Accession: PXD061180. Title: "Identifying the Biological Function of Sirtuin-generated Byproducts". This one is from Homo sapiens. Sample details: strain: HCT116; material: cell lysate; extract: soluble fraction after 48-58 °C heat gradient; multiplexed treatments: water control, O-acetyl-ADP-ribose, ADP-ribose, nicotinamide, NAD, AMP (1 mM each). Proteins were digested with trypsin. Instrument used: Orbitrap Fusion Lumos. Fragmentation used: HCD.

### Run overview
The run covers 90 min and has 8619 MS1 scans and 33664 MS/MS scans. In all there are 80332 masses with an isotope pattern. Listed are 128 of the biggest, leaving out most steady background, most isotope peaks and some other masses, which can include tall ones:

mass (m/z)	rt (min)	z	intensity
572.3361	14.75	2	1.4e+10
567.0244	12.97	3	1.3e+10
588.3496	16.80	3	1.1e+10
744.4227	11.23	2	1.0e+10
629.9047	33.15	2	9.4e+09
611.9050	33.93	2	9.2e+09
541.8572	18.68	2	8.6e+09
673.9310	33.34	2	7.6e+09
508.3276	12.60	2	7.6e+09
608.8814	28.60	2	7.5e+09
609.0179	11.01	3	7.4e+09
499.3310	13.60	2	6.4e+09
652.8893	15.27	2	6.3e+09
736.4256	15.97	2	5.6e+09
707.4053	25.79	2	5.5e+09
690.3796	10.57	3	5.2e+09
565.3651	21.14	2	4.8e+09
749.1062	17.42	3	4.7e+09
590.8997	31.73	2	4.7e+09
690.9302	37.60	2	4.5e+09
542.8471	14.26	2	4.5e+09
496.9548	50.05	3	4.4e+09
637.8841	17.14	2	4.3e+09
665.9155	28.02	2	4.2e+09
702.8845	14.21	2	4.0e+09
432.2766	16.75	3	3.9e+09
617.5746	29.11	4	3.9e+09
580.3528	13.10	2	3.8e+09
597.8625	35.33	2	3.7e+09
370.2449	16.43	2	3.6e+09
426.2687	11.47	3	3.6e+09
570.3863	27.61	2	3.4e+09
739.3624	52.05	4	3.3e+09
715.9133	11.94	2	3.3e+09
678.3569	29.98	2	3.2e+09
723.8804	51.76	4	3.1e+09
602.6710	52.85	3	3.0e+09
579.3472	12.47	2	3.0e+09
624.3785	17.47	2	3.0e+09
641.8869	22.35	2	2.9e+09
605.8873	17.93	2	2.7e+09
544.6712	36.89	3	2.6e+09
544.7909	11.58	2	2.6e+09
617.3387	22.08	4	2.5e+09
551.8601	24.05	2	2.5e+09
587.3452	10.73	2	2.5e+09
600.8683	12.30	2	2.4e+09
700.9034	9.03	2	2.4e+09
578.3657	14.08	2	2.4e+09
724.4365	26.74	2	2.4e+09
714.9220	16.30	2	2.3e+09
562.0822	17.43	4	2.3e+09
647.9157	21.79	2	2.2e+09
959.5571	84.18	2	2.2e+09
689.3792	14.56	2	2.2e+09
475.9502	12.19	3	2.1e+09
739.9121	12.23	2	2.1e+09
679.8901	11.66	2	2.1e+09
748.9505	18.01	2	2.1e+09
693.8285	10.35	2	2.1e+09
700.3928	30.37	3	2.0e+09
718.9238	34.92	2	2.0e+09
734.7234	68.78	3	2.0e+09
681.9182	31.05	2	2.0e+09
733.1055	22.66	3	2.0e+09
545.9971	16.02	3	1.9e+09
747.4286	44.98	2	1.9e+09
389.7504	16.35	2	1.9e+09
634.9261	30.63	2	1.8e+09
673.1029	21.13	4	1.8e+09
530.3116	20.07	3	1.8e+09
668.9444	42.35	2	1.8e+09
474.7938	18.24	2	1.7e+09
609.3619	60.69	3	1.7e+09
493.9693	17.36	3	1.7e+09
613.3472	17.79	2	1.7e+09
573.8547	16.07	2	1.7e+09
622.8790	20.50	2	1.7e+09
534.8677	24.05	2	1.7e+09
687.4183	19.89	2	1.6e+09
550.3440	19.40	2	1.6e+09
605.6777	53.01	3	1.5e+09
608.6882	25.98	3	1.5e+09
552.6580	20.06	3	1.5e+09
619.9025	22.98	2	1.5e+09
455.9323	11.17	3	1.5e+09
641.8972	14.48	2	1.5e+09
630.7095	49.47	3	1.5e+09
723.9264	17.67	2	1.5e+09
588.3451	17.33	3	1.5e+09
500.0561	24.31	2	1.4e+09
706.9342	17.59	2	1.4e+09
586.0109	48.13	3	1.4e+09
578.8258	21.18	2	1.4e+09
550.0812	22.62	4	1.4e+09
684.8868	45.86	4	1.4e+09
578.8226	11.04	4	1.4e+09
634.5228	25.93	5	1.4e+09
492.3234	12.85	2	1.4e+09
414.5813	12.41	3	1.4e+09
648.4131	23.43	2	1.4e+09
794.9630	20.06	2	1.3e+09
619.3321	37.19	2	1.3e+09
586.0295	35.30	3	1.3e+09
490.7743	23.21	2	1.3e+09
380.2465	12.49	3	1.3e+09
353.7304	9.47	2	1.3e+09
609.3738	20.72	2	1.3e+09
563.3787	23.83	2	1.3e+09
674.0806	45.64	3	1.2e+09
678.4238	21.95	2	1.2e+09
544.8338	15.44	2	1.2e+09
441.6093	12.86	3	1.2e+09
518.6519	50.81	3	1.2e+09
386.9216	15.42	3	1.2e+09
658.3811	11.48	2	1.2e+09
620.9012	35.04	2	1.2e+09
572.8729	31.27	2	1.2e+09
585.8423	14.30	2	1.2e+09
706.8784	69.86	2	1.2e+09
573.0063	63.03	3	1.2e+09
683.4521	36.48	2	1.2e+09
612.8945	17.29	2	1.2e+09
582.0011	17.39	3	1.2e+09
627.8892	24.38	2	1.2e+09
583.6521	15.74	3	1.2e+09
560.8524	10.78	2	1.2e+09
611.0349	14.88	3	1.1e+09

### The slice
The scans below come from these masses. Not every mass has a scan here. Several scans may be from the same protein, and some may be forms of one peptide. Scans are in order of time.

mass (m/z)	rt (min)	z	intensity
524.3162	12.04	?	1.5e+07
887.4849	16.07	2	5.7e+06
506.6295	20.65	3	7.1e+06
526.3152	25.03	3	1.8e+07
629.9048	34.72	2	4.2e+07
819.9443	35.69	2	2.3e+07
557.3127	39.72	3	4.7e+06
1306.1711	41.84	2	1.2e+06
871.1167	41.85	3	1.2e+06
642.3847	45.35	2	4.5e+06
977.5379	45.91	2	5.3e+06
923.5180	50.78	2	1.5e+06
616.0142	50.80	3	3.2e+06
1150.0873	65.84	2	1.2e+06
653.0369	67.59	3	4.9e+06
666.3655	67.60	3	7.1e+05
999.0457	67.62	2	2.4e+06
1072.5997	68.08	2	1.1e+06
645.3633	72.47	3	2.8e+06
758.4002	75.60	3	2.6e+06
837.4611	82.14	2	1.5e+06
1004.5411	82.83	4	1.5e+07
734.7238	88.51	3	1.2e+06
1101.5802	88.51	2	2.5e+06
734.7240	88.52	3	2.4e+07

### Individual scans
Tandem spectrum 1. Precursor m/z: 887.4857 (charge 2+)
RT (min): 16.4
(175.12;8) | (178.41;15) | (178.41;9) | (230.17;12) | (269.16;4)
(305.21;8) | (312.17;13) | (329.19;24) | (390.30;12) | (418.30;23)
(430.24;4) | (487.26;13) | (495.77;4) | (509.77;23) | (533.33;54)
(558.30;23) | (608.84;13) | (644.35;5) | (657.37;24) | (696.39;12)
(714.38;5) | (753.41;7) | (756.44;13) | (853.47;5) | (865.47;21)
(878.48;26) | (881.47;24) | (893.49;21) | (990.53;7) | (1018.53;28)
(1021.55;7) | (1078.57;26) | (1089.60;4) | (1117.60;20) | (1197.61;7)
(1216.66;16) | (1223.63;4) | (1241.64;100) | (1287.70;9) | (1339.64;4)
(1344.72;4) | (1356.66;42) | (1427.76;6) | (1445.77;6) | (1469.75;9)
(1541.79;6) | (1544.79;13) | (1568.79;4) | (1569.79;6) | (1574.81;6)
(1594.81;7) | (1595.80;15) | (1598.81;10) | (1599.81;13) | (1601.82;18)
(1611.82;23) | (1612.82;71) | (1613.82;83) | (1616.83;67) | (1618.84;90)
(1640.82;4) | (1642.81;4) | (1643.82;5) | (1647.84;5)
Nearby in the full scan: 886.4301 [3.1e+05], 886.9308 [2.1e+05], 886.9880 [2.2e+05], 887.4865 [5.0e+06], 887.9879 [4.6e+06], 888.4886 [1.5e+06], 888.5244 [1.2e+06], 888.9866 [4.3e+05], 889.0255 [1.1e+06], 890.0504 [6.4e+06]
Best candidate: (+304.21)-LDYGQHVVAGTPGR (confident)
Peaks accounted for: 175.12 (y1), 305.21 (tag ion), 312.17 (y3-NH3), 329.19 (y3), 390.30 (a1), 418.30 (b1), 430.24 (y4), 487.26 (y5), 533.33 (b2), 558.30 (y6), 608.84 (b8(2+)), 644.35 (b9(2+)), 657.37 (y7), 696.39 (b3), 714.38 (b11-H2O(2+)), 753.41 (b4), 756.44 (y8), 853.47 (a5), 878.48 (precursor-H2O(2+)), 881.47 (b5), 893.49 (y9), 990.53 (a6), 1018.53 (b6), 1021.55 (y10), 1078.57 (y11), 1089.60 (a7), 1117.60 (b7), 1216.66 (b8), 1223.63 (y12-H2O), 1241.64 (y12), 1287.70 (b9), 1339.64 (y13-NH3), 1344.72 (b10), 1356.66 (y13), 1427.76 (b11-H2O), 1445.77 (b11)

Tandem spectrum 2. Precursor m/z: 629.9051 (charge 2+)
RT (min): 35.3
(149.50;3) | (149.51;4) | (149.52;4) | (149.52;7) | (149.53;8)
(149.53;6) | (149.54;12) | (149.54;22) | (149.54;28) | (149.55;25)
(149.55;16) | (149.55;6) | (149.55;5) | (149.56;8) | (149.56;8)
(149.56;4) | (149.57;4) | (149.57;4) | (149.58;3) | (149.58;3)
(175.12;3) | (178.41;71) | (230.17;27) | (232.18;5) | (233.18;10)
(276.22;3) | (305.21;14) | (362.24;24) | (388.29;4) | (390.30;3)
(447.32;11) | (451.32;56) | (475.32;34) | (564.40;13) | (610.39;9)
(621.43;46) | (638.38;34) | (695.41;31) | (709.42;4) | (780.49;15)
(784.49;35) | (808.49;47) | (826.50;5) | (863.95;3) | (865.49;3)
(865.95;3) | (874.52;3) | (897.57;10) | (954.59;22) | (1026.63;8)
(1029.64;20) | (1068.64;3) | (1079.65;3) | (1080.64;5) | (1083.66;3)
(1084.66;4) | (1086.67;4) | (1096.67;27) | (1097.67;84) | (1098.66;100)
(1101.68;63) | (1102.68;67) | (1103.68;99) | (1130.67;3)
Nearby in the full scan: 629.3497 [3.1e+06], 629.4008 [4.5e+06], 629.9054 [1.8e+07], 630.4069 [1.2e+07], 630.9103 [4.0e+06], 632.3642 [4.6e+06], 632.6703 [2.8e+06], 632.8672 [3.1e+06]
Best candidate: unknown

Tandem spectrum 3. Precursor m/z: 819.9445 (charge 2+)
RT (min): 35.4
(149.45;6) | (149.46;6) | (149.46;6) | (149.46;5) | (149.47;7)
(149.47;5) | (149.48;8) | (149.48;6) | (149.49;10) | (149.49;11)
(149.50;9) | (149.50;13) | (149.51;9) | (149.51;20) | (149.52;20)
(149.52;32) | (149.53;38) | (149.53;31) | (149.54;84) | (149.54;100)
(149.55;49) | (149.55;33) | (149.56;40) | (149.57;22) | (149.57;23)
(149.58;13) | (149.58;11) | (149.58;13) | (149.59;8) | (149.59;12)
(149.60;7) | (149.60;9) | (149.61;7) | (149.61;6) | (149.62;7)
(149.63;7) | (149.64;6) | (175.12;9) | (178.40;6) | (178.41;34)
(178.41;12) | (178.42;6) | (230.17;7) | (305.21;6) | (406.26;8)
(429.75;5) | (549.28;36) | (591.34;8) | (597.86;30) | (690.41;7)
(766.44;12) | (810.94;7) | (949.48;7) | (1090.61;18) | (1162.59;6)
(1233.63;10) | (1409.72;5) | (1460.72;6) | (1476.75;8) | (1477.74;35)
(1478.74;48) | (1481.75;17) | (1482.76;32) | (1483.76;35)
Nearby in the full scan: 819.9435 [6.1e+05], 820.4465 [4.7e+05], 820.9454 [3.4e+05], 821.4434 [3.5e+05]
Best candidate: (+304.21)-TANVSVVDLTC(+57.02)R (leaning)
Peaks accounted for: 175.12 (y1), 305.21 (tag ion), 406.26 (b1), 549.28 (y4), 591.34 (b3), 690.41 (b4), 810.94 (precursor-H2O(2+)), 949.48 (y8), 1090.61 (b8), 1162.59 (y10), 1233.63 (y11)

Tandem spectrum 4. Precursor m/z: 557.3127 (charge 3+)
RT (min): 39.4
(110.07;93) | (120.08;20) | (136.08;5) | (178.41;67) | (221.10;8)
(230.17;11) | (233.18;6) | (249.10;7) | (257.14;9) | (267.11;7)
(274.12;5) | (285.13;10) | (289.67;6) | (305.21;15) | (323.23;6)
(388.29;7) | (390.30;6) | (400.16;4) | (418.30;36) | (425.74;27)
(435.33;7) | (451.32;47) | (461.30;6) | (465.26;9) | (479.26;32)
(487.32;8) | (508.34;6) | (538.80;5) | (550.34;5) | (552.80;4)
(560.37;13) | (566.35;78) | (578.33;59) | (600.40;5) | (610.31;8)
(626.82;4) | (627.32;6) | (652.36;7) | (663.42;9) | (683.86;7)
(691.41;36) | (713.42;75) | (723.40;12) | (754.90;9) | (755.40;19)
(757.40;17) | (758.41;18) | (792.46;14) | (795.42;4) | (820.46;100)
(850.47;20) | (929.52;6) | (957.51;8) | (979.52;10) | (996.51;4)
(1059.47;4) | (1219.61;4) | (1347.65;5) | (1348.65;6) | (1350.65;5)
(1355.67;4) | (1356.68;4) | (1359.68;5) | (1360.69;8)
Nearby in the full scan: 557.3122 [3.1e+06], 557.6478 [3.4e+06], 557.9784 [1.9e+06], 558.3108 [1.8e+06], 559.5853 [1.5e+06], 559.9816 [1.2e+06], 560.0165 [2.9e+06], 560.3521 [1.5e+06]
Best candidate: (+304.21)-LC(+57.02)IEHFDK(+304.21) (confident)
Peaks accounted for: 110.07 (imm(H)), 120.08 (imm(F)), 249.10 (int. EH-H2O), 257.14 (int. HF-CO), 267.11 (int. EH), 274.12 (int. C(+57.02)I), 285.13 (int. HF), 305.21 (tag ion), 390.30 (a1), 400.16 (int. HFD), 418.30 (b1), 425.74 (y4(2+)), 451.32 (y1), 479.26 (b5(2+)), 550.34 (a2), 552.80 (b6(2+)), 566.35 (y2), 578.33 (b2), 610.31 (b7(2+)), 626.82 (y7(2+)), 627.32 (y7(2+) 13C), 663.42 (a3), 691.41 (b3), 713.42 (y3), 792.46 (a4), 820.46 (b4), 850.47 (y4), 929.52 (a5), 957.51 (b5), 979.52 (y5), 1219.61 (b7)

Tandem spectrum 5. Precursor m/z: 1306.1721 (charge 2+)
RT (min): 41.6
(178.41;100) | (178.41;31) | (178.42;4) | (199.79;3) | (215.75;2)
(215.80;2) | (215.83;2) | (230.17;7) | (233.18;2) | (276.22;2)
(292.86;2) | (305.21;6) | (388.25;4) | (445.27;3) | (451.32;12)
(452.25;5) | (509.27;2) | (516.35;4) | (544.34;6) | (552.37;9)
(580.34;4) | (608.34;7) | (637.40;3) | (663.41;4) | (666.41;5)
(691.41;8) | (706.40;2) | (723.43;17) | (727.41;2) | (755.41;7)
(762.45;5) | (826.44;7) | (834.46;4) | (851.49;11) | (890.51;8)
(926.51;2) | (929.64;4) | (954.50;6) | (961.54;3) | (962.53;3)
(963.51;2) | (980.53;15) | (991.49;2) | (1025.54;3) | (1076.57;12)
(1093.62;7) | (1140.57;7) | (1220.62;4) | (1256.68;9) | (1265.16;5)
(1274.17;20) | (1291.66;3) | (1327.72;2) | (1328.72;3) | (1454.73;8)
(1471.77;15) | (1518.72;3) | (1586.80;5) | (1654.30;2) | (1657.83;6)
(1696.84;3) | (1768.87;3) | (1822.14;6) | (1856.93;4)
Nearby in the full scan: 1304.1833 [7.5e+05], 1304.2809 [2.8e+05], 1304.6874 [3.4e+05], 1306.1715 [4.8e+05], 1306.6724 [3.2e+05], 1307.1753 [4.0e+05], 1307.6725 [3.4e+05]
Best candidate: (+304.21)-M(+15.99)GVFAQADGSAYIEQGNTK(+304.21) (confident)
Peaks accounted for: 305.21 (tag ion), 445.27 (b2-CH4SO), 451.32 (y1), 452.25 (b1), 509.27 (b2), 544.34 (b3-CH4SO), 552.37 (y2), 580.34 (a3), 608.34 (b3), 666.41 (y3), 691.41 (b4-CH4SO), 706.40 (y4-NH3), 723.43 (y4), 727.41 (a4), 755.41 (b4), 762.45 (b5-CH4SO), 826.44 (b5), 834.46 (y5-NH3), 851.49 (y5), 890.51 (b6-CH4SO), 926.51 (a6), 954.50 (b6), 961.54 (b7-CH4SO), 962.53 (y6-H2O), 963.51 (y6-NH3), 980.53 (y6), 1025.54 (b7), 1076.57 (b8-CH4SO), 1093.62 (y7), 1140.57 (b8), 1220.62 (b10-CH4SO), 1256.68 (y8), 1274.17 (precursor-CH4SO(2+)), 1291.66 (b11-CH4SO), 1327.72 (y9), 1328.72 (y9 13C), 1454.73 (b12-CH4SO), 1471.77 (y11), 1518.72 (b12), 1586.80 (y12), 1657.83 (y13), 1696.84 (b14-CH4SO), 1768.87 (y14-NH3), 1856.93 (y15)

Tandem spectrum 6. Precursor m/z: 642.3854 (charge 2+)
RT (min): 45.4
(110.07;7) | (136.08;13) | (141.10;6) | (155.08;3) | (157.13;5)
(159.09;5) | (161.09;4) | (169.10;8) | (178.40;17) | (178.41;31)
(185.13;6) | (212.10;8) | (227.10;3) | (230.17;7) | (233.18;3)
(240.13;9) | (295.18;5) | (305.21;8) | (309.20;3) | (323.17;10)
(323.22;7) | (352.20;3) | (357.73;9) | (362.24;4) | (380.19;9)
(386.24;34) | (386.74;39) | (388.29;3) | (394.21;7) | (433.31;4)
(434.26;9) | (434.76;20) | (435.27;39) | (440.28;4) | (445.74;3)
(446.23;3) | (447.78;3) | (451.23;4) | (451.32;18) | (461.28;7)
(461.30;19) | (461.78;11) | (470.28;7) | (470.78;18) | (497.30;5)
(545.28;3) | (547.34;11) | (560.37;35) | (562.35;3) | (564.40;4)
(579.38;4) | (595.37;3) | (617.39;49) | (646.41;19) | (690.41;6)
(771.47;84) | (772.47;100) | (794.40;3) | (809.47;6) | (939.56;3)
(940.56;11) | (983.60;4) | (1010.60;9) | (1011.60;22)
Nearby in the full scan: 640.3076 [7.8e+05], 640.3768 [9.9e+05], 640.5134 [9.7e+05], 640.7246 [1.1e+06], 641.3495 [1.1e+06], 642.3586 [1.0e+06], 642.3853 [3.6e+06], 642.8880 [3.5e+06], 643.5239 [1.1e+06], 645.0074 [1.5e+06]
Best candidate: (+304.21)-GVVGPGPAAIAA (confident)
Peaks accounted for: 161.09 (y2), 212.10 (int. GPG), 240.13 (int. PAA), 305.21 (tag ion), 323.17 (int. PGPA), 362.24 (b1), 394.21 (int. PGPAA), 433.31 (a2), 461.30 (b2), 560.37 (b3), 617.39 (b4), 771.47 (b6), 939.56 (b8), 1010.60 (b9)

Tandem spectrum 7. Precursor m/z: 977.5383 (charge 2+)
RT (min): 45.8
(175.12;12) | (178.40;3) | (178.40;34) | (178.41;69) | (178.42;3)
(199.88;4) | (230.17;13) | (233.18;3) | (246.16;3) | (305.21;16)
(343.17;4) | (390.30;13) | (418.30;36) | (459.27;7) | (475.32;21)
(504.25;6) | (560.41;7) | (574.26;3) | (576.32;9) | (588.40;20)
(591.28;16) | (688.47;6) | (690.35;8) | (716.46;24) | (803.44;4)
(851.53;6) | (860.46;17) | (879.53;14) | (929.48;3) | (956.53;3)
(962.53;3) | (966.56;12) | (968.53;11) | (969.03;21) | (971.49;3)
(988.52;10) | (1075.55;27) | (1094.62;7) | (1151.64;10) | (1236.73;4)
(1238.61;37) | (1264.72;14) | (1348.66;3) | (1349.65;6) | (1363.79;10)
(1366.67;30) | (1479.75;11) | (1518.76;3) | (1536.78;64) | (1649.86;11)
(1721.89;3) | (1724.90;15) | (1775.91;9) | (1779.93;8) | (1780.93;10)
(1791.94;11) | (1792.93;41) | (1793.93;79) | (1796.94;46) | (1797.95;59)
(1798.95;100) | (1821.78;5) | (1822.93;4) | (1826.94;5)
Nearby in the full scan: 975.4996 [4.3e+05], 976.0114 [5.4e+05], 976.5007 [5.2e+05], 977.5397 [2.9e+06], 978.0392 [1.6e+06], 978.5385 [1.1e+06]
Best candidate: (+304.21)-LGLQYSQGLVSGSNAR (confident)
Peaks accounted for: 175.12 (y1), 246.16 (y2), 305.21 (tag ion), 343.17 (y3-NH3), 390.30 (a1), 418.30 (b1), 475.32 (b2), 504.25 (y5), 560.41 (a3), 574.26 (y6-NH3), 588.40 (b3), 591.28 (y6), 688.47 (a4), 690.35 (y7), 716.46 (b4), 803.44 (y8), 851.53 (a5), 860.46 (y9), 879.53 (b5), 966.56 (b6), 968.53 (precursor-H2O(2+)), 969.03 (precursor-NH3(2+)), 971.49 (y10-NH3), 988.52 (y10), 1075.55 (y11), 1094.62 (b7), 1151.64 (b8), 1236.73 (a9), 1238.61 (y12), 1264.72 (b9), 1348.66 (y13-H2O), 1349.65 (y13-NH3), 1363.79 (b10), 1366.67 (y13), 1479.75 (y14), 1518.76 (y15-H2O), 1536.78 (y15)

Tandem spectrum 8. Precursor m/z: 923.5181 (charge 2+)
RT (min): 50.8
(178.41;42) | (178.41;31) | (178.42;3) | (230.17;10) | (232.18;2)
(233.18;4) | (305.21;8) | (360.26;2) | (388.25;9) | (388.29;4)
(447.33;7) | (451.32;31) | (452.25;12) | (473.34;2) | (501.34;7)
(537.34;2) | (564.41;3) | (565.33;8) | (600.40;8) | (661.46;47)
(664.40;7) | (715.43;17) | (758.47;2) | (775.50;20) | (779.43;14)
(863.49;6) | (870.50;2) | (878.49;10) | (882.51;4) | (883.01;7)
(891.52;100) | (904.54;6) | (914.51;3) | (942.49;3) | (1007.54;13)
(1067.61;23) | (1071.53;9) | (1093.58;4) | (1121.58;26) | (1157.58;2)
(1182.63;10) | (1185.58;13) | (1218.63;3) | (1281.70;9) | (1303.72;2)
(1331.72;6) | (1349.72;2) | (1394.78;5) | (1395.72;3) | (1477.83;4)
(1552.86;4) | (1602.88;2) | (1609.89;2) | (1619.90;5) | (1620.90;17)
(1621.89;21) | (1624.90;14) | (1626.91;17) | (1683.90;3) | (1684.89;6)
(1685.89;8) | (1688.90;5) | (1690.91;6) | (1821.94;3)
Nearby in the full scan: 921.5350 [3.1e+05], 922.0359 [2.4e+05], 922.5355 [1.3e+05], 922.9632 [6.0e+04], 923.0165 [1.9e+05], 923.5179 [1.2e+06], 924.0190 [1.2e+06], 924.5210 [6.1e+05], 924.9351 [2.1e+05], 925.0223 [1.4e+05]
Best candidate: (+304.21)-M(+15.99)IVDYENPLK(+304.21) (confident)
Peaks accounted for: 305.21 (tag ion), 451.32 (y1), 452.25 (b1), 501.34 (b2-CH4SO), 537.34 (a2), 564.41 (y2), 565.33 (b2), 600.40 (b3-CH4SO), 661.46 (y3), 664.40 (b3), 715.43 (b4-CH4SO), 758.47 (y4-NH3), 775.50 (y4), 779.43 (b4), 878.49 (b5-CH4SO), 891.52 (precursor-CH4SO(2+)), 904.54 (y5), 914.51 (precursor-H2O(2+)), 942.49 (b5), 1007.54 (b6-CH4SO), 1067.61 (y6), 1071.53 (b6), 1121.58 (b7-CH4SO), 1157.58 (a7), 1182.63 (y7), 1185.58 (b7), 1218.63 (b8-CH4SO), 1281.70 (y8), 1331.72 (b9-CH4SO), 1394.78 (y9), 1395.72 (b9)

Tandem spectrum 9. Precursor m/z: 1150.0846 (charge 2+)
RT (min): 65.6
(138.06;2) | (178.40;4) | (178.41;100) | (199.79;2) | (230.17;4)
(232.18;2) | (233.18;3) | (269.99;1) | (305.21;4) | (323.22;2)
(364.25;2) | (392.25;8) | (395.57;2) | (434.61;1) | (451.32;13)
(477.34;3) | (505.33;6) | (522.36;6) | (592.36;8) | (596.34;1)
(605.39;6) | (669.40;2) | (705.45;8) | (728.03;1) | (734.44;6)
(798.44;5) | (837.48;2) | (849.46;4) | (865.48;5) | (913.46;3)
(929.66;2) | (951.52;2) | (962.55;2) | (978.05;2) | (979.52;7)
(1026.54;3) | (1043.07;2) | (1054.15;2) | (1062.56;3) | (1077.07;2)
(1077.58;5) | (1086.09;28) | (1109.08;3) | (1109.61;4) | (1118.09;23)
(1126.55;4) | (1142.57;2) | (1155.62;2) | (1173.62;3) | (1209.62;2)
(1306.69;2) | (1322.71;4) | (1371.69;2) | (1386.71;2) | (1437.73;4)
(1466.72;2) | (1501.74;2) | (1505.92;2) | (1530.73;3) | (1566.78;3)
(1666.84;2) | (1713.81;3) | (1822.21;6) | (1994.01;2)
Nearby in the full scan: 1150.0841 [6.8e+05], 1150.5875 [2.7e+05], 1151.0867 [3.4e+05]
Best candidate: (+304.21)-SLSLC(+57.02)NM(+15.99)FLDEM(+15.99)AK(+304.21) (confident)
Peaks accounted for: 305.21 (tag ion), 364.25 (a1), 392.25 (b1), 451.32 (y1), 477.34 (a2), 505.33 (b2), 522.36 (y2), 592.36 (b3), 605.39 (y3-CH4SO), 669.40 (y3), 705.45 (b4), 734.44 (y4-CH4SO), 798.44 (y4), 837.48 (a5), 849.46 (y5-CH4SO), 865.48 (b5), 913.46 (y5), 951.52 (a6), 962.55 (y6-CH4SO), 979.52 (b6), 1026.54 (y6), 1062.56 (b7-CH4SO), 1118.09 (precursor-CH4SO(2+)), 1126.55 (b7), 1173.62 (y7), 1209.62 (b8-CH4SO), 1322.71 (b9-CH4SO), 1386.71 (b9), 1437.73 (b10-CH4SO), 1501.74 (b10), 1530.73 (y10-CH4SO), 1566.78 (b11-CH4SO), 1713.81 (b12-CH4SO)

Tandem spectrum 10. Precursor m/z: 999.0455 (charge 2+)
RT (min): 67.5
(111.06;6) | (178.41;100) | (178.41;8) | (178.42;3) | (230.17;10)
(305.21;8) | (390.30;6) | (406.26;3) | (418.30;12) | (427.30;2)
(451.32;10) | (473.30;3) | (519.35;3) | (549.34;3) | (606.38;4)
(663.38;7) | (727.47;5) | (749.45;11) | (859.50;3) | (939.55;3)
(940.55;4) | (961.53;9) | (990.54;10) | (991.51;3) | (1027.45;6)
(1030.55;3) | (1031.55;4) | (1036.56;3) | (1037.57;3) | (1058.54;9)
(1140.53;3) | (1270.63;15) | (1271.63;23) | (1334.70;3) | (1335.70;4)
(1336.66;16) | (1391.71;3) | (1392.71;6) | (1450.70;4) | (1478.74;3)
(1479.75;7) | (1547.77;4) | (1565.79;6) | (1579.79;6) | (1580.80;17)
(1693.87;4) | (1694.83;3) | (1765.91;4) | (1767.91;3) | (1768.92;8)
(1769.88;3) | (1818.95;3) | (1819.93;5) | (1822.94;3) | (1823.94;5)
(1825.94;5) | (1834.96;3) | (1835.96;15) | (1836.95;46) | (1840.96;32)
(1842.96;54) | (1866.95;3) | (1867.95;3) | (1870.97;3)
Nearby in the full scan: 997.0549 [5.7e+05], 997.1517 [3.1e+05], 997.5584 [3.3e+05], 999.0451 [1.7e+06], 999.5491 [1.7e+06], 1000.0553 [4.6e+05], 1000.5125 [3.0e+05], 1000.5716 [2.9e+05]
Best candidate: (+304.21)-ITSGPFEPDLYK(+304.21) plus a sodium ion in place of a proton (+21.982 Da), site not determined (fairly confident)
Peaks accounted for: 305.21 (tag ion), 390.30 (a1), 418.30 (b1), 451.32 (y1), 519.35 (b2), 606.38 (b3), 727.47 (y3), 961.53 (y5), 1036.56 (b7), 1037.57 (b7 13C), 1270.63 (b9), 1271.63 (b9 13C), 1334.70 (y8), 1335.70 (y8 13C), 1391.71 (y9), 1392.71 (y9 13C), 1478.74 (y10), 1579.79 (y11)

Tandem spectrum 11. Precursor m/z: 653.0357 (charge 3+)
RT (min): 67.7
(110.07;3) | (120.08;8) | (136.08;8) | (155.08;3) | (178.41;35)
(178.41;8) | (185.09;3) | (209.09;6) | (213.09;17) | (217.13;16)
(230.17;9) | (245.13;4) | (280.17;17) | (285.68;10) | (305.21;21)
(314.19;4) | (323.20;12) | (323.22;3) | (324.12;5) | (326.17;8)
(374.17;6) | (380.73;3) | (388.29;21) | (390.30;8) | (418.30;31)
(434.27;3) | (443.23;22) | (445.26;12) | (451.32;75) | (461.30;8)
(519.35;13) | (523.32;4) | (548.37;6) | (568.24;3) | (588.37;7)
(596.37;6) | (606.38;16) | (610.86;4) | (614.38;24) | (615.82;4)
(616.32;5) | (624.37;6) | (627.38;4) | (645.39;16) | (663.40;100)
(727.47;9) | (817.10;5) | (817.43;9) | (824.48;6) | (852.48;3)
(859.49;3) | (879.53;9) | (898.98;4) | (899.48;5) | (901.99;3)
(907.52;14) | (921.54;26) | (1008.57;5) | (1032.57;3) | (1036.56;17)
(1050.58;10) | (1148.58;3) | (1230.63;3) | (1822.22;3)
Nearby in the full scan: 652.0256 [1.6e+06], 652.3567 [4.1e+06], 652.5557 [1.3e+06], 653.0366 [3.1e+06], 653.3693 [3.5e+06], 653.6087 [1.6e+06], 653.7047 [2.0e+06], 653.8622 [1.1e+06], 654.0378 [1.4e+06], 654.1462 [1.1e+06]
Compared with scan 10, this peptide measures about 39.99 Da lighter. Recurring here: that scan's b1, b2, b3, b7, y1 and y3. Moved by the same mass: that scan's b9 to 1230.63, y5 to 921.54.
Best candidate: (+304.21)-ITSGPFEPD(-18.01)LYK(+304.21) (fairly confident)
Peaks accounted for: 120.08 (imm(F)), 136.08 (imm(Y)), 155.08 (int. GP), 217.13 (int. PF-CO), 245.13 (int. PF), 305.21 (tag ion), 324.12 (int. EPD(-18.01)), 374.17 (int. PFE), 390.30 (a1), 418.30 (b1), 451.32 (y1), 519.35 (b2), 568.24 (int. PFEPD(-18.01)), 588.37 (b3-H2O), 596.37 (y2-H2O), 606.38 (b3), 614.38 (y2), 645.39 (b4-H2O), 663.40 (b4), 727.47 (y3), 824.48 (y4), 879.53 (a6), 907.52 (b6), 921.54 (y5), 1008.57 (a7), 1032.57 (y6-H2O), 1036.56 (b7), 1050.58 (y6), 1230.63 (b9)

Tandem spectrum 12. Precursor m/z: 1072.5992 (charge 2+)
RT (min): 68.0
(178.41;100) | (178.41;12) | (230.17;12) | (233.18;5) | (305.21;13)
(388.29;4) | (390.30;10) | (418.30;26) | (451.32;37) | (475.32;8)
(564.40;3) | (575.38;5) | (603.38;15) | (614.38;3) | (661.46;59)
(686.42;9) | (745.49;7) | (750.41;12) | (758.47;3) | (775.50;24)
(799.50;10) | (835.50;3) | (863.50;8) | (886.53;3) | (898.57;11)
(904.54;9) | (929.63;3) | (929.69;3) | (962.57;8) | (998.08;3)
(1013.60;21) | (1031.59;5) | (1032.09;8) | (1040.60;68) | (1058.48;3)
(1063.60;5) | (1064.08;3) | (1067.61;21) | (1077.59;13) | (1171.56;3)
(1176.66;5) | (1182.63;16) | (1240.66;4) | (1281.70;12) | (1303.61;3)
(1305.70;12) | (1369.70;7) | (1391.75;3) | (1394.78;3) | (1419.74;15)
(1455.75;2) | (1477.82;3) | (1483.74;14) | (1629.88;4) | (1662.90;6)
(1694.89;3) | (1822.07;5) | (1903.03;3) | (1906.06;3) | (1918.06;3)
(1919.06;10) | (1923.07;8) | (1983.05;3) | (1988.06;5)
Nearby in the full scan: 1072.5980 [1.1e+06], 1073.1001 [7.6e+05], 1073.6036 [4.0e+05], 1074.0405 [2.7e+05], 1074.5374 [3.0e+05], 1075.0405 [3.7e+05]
Against scan 8, this peptide measures about 298.16 Da heavier. Recurring here: scan 8's y2, y3, y4, y5, y6, y7, y8 and y9. Shifted by that mass: scan 8's b1 to 750.41 (b4 here), b2 to 863.50 (b5 here), b3 to 962.57 (b6 here), b4 to 1077.59 (b7 here), b5 to 1240.66 (b8 here).
Best candidate: (+304.21)-LGQM(+15.99)IVDYENPLK(+304.21) (confident)
Peaks accounted for: 305.21 (tag ion), 390.30 (a1), 418.30 (b1), 451.32 (y1), 475.32 (b2), 564.40 (y2), 575.38 (a3), 603.38 (b3), 661.46 (y3), 686.42 (b4-CH4SO), 750.41 (b4), 758.47 (y4-NH3), 775.50 (y4), 799.50 (b5-CH4SO), 835.50 (a5), 863.50 (b5), 886.53 (y5-H2O), 898.57 (b6-CH4SO), 904.54 (y5), 962.57 (b6), 1013.60 (b7-CH4SO), 1040.60 (precursor-CH4SO(2+)), 1063.60 (precursor-H2O(2+)), 1064.08 (precursor-NH3(2+)), 1067.61 (y6), 1077.59 (b7), 1176.66 (b8-CH4SO), 1182.63 (y7), 1240.66 (b8), 1281.70 (y8), 1305.70 (b9-CH4SO), 1369.70 (b9), 1394.78 (y9), 1419.74 (b10-CH4SO), 1455.75 (a10), 1477.82 (y10-CH4SO), 1483.74 (b10), 1629.88 (b12-CH4SO), 1662.90 (y12-CH4SO)

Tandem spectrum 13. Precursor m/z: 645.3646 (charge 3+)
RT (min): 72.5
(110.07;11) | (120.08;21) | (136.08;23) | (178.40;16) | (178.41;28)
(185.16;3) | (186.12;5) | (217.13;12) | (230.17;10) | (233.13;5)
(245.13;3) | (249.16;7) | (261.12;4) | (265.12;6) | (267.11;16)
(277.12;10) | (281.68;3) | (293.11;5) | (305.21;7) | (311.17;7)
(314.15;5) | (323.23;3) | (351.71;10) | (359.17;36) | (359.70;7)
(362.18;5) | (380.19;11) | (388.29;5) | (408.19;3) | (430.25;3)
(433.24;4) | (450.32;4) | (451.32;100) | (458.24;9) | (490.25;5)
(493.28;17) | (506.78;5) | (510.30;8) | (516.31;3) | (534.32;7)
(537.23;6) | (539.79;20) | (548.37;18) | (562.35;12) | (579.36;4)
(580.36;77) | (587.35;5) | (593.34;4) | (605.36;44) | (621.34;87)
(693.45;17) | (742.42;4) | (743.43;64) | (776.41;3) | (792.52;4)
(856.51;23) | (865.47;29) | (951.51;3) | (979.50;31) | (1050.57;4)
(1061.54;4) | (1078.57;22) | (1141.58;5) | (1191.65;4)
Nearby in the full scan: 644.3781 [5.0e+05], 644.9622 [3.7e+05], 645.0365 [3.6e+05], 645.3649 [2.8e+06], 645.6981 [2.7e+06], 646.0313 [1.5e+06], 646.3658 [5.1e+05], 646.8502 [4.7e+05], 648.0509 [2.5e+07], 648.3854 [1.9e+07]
Best candidate: HELLQPFNVLYEK(+304.21) (confident)
Peaks accounted for: 110.07 (imm(H)), 120.08 (imm(F)), 136.08 (imm(Y)), 217.13 (int. PF-CO), 245.13 (int. PF), 265.12 (int. YE-CO), 267.11 (b2), 281.68 (y2-H2O(2+)), 293.11 (int. YE), 305.21 (tag ion), 311.17 (b5(2+)), 359.17 (int. PFN), 359.70 (b6(2+)), 362.18 (b3-H2O), 380.19 (b3), 451.32 (y1), 458.24 (int. PFNV), 490.25 (b8(2+)), 493.28 (b4), 539.79 (b9(2+)), 562.35 (y2-H2O), 580.36 (y2), 593.34 (a5), 621.34 (b5), 743.43 (y3), 856.51 (y4), 951.51 (a8), 979.50 (b8), 1050.57 (a9), 1061.54 (b9-NH3), 1078.57 (b9), 1191.65 (b10)

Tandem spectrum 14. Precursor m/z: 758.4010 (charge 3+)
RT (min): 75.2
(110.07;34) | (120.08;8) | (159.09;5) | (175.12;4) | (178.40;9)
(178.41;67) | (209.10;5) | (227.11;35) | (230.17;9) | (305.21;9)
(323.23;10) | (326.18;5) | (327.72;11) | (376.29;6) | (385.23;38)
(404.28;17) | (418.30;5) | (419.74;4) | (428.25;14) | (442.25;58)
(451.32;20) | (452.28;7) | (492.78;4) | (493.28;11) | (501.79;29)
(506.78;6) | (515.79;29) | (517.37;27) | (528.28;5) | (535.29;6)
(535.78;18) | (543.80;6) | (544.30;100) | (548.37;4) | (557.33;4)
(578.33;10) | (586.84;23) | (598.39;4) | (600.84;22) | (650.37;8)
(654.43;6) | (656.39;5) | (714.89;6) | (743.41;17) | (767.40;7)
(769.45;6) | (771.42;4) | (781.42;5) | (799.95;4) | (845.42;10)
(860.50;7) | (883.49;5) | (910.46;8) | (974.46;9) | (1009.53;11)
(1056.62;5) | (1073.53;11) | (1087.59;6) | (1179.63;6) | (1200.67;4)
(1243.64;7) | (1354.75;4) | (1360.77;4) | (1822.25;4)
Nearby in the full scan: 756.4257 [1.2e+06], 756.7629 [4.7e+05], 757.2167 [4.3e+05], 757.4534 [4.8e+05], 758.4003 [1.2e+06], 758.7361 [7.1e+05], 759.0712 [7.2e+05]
Best candidate: (+304.21)-VIHDNFGIVEGLM(+15.99)TTVHA (confident)
Peaks accounted for: 110.07 (imm(H)), 120.08 (imm(F)), 209.10 (y2-H2O), 227.11 (y2), 305.21 (tag ion), 326.18 (y3), 327.72 (b3(2+)), 376.29 (a1), 385.23 (b4(2+)), 404.28 (b1), 442.25 (b5(2+)), 506.78 (b6-H2O(2+)), 515.79 (b6(2+)), 517.37 (b2), 528.28 (y5), 535.29 (b7-H2O(2+)), 535.78 (b7-NH3(2+)), 544.30 (b7(2+)), 600.84 (b8(2+)), 650.37 (b9(2+)), 654.43 (b3), 714.89 (b10(2+)), 743.41 (b11(2+)), 769.45 (b4), 781.42 (y8-CH4SO), 799.95 (b12(2+)), 845.42 (y8), 883.49 (b5), 910.46 (y9-CH4SO), 974.46 (y9), 1009.53 (y10-CH4SO), 1073.53 (y10), 1087.59 (b7), 1179.63 (y12-CH4SO), 1200.67 (b8), 1243.64 (y12)

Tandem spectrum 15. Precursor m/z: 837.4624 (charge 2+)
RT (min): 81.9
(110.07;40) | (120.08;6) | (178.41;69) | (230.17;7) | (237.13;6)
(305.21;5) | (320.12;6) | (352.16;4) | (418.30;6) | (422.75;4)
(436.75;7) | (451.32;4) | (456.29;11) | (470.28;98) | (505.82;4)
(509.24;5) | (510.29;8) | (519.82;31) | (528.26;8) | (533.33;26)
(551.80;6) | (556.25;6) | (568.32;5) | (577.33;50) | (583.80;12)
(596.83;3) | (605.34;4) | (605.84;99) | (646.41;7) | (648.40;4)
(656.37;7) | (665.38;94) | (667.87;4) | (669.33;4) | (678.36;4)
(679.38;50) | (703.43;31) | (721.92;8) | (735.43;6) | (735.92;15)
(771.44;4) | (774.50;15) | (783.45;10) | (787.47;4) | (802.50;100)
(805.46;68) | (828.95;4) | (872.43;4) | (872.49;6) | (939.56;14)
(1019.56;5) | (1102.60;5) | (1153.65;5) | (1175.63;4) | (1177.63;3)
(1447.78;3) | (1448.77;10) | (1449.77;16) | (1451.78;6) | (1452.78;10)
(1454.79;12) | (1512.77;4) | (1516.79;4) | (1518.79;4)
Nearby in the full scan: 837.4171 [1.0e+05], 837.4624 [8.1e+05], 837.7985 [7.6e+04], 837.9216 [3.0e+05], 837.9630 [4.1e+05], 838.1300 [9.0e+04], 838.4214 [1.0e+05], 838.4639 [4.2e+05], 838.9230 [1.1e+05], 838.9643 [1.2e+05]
Best candidate: (+304.21)-IDLGVHVDGFIAN (confident)
Peaks accounted for: 110.07 (imm(H)), 120.08 (imm(F)), 237.13 (int. VH), 305.21 (tag ion), 320.12 (int. DGF), 352.16 (int. HVD), 418.30 (b1), 470.28 (b6(2+)), 519.82 (b7(2+)), 533.33 (b2), 568.32 (b8-H2O(2+)), 577.33 (b8(2+)), 596.83 (b9-H2O(2+)), 605.84 (b9(2+)), 646.41 (b3), 679.38 (b10(2+)), 703.43 (b4), 735.92 (b11(2+)), 771.44 (b12(2+)), 774.50 (a5), 802.50 (b5), 828.95 (precursor-NH3(2+)), 872.43 (y8), 939.56 (b6), 1153.65 (b8)

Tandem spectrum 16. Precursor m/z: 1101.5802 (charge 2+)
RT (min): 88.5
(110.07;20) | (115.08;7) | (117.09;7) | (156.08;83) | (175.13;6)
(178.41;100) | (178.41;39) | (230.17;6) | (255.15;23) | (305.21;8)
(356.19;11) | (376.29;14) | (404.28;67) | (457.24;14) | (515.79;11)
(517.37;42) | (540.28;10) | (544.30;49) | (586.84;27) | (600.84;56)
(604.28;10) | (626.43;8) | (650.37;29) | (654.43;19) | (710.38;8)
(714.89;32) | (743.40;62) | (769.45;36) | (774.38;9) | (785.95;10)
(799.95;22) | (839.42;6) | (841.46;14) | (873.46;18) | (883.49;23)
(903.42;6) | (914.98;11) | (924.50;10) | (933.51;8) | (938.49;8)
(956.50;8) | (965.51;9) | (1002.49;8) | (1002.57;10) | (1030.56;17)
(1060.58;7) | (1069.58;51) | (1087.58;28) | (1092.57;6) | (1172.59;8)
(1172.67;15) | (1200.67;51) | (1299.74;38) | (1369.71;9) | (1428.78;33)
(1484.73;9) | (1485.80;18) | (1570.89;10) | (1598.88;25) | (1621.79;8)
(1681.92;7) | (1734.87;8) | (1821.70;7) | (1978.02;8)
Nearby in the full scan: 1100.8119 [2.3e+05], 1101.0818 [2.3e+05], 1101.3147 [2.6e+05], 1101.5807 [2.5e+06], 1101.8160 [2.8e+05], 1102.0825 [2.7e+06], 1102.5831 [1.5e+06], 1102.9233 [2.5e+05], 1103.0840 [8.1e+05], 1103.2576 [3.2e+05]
Against scan 14, the neutral mass is about 71.04 Da lighter. Shared peaks include that scan's b5, b7, b8, b8(2+), b9(2+), b10(2+), b11(2+) and b12(2+). Moved by the same mass: that scan's y2 to 156.08 (y1 here), y3 to 255.15 (y2 here), y5 to 457.24 (y4 here), y8 to 774.38 (y7 here), y9 to 903.42 (y8 here).
Best candidate: (+304.21)-VIHDNFGIVEGLM(+15.99)TTVH (confident)
Peaks accounted for: 110.07 (imm(H)), 156.08 (y1), 255.15 (y2), 305.21 (tag ion), 356.19 (y3), 376.29 (a1), 404.28 (b1), 457.24 (y4), 517.37 (b2), 540.28 (y5-CH4SO), 600.84 (b8(2+)), 604.28 (y5), 626.43 (a3), 650.37 (b9(2+)), 654.43 (b3), 710.38 (y7-CH4SO), 714.89 (b10(2+)), 743.40 (b11(2+)), 769.45 (b4), 774.38 (y7), 799.95 (b12(2+)), 839.42 (y8-CH4SO), 873.46 (b13(2+)), 883.49 (b5), 903.42 (y8), 914.98 (b14-H2O(2+)), 938.49 (y9-CH4SO), 965.51 (b15-H2O(2+)), 1002.49 (y9), 1002.57 (a6), 1030.56 (b6), 1069.58 (b7-H2O), 1087.58 (b7), 1092.57 (precursor-H2O(2+)), 1172.59 (y11), 1172.67 (a8), 1200.67 (b8), 1299.74 (b9), 1369.71 (y13-CH4SO), 1428.78 (b10), 1484.73 (y14-CH4SO), 1485.80 (b11), 1570.89 (a12), 1598.88 (b12), 1621.79 (y15-CH4SO), 1681.92 (b13-CH4SO), 1734.87 (y16-CH4SO)

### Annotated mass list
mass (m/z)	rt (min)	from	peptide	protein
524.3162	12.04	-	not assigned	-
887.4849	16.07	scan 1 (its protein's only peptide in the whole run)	(+304.21)-LDYGQHVVAGTPGR	EIF4A3 (rests on one peptide)
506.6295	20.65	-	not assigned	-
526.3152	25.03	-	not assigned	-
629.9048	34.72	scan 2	not assigned	-
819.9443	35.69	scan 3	(+304.21)-TANVSVVDLTC(+57.02)R (uncertain)	GAPDH, if the peptide is right
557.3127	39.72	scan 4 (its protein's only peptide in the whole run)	(+304.21)-LC(+57.02)IEHFDK(+304.21)	SLC39A10 (rests on one peptide)
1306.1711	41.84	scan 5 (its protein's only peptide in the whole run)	(+304.21)-M(+15.99)GVFAQADGSAYIEQGNTK(+304.21)	EXOSC4 (rests on one peptide)
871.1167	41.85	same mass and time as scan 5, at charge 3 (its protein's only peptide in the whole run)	(+304.21)-M(+15.99)GVFAQADGSAYIEQGNTK(+304.21)	EXOSC4 (rests on one peptide)
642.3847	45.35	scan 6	(+304.21)-GVVGPGPAAIAA	OSBP
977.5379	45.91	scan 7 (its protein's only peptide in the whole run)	(+304.21)-LGLQYSQGLVSGSNAR	EIF2B4 (rests on one peptide)
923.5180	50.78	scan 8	(+304.21)-M(+15.99)IVDYENPLK(+304.21)	NCKAP1
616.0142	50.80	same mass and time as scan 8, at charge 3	(+304.21)-M(+15.99)IVDYENPLK(+304.21)	NCKAP1
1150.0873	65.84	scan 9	(+304.21)-SLSLC(+57.02)NM(+15.99)FLDEM(+15.99)AK(+304.21)	NCKAP1
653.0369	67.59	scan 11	(+304.21)-ITSGPFEPD(-18.01)LYK(+304.21)	PA2G4
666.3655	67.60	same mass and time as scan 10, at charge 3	(+304.21)-ITSGPFEPDLYK(+304.21) and a sodium ion in place of a proton (+21.982 Da), position not fixed by the fragments	PA2G4
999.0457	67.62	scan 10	(+304.21)-ITSGPFEPDLYK(+304.21) plus a sodium ion in place of a proton (+21.982 Da), site not determined	PA2G4
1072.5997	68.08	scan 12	(+304.21)-LGQM(+15.99)IVDYENPLK(+304.21)	NCKAP1
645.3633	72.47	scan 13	HELLQPFNVLYEK(+304.21)	PA2G4
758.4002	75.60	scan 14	(+304.21)-VIHDNFGIVEGLM(+15.99)TTVHA	GAPDH
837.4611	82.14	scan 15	(+304.21)-IDLGVHVDGFIAN	PA2G4
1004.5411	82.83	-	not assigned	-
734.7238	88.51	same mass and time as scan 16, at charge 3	(+304.21)-VIHDNFGIVEGLM(+15.99)TTVH	GAPDH
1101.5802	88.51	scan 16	(+304.21)-VIHDNFGIVEGLM(+15.99)TTVH	GAPDH
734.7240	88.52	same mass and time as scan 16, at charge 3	(+304.21)-VIHDNFGIVEGLM(+15.99)TTVH	GAPDH

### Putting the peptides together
- Scans 8, 9 and 12: 3 peptides of Nck-associated protein 1 (NCKAP1, Q9Y2A7). These scans cover residues 178-190 and 595-608 of its 1128 residues.
- Scans 10, 11, 13 and 15: 3 peptides of Proliferation-associated protein 2G4 (PA2G4, Q9UQ80). These scans cover residues 108-120, 299-311 and 333-344 of its 394 residues.
- Scans 14 and 16: 2 peptides of Glyceraldehyde-3-phosphate dehydrogenase (GAPDH, P04406). These scans cover residues 163-180 of its 335 residues. Scan 3 may belong here too.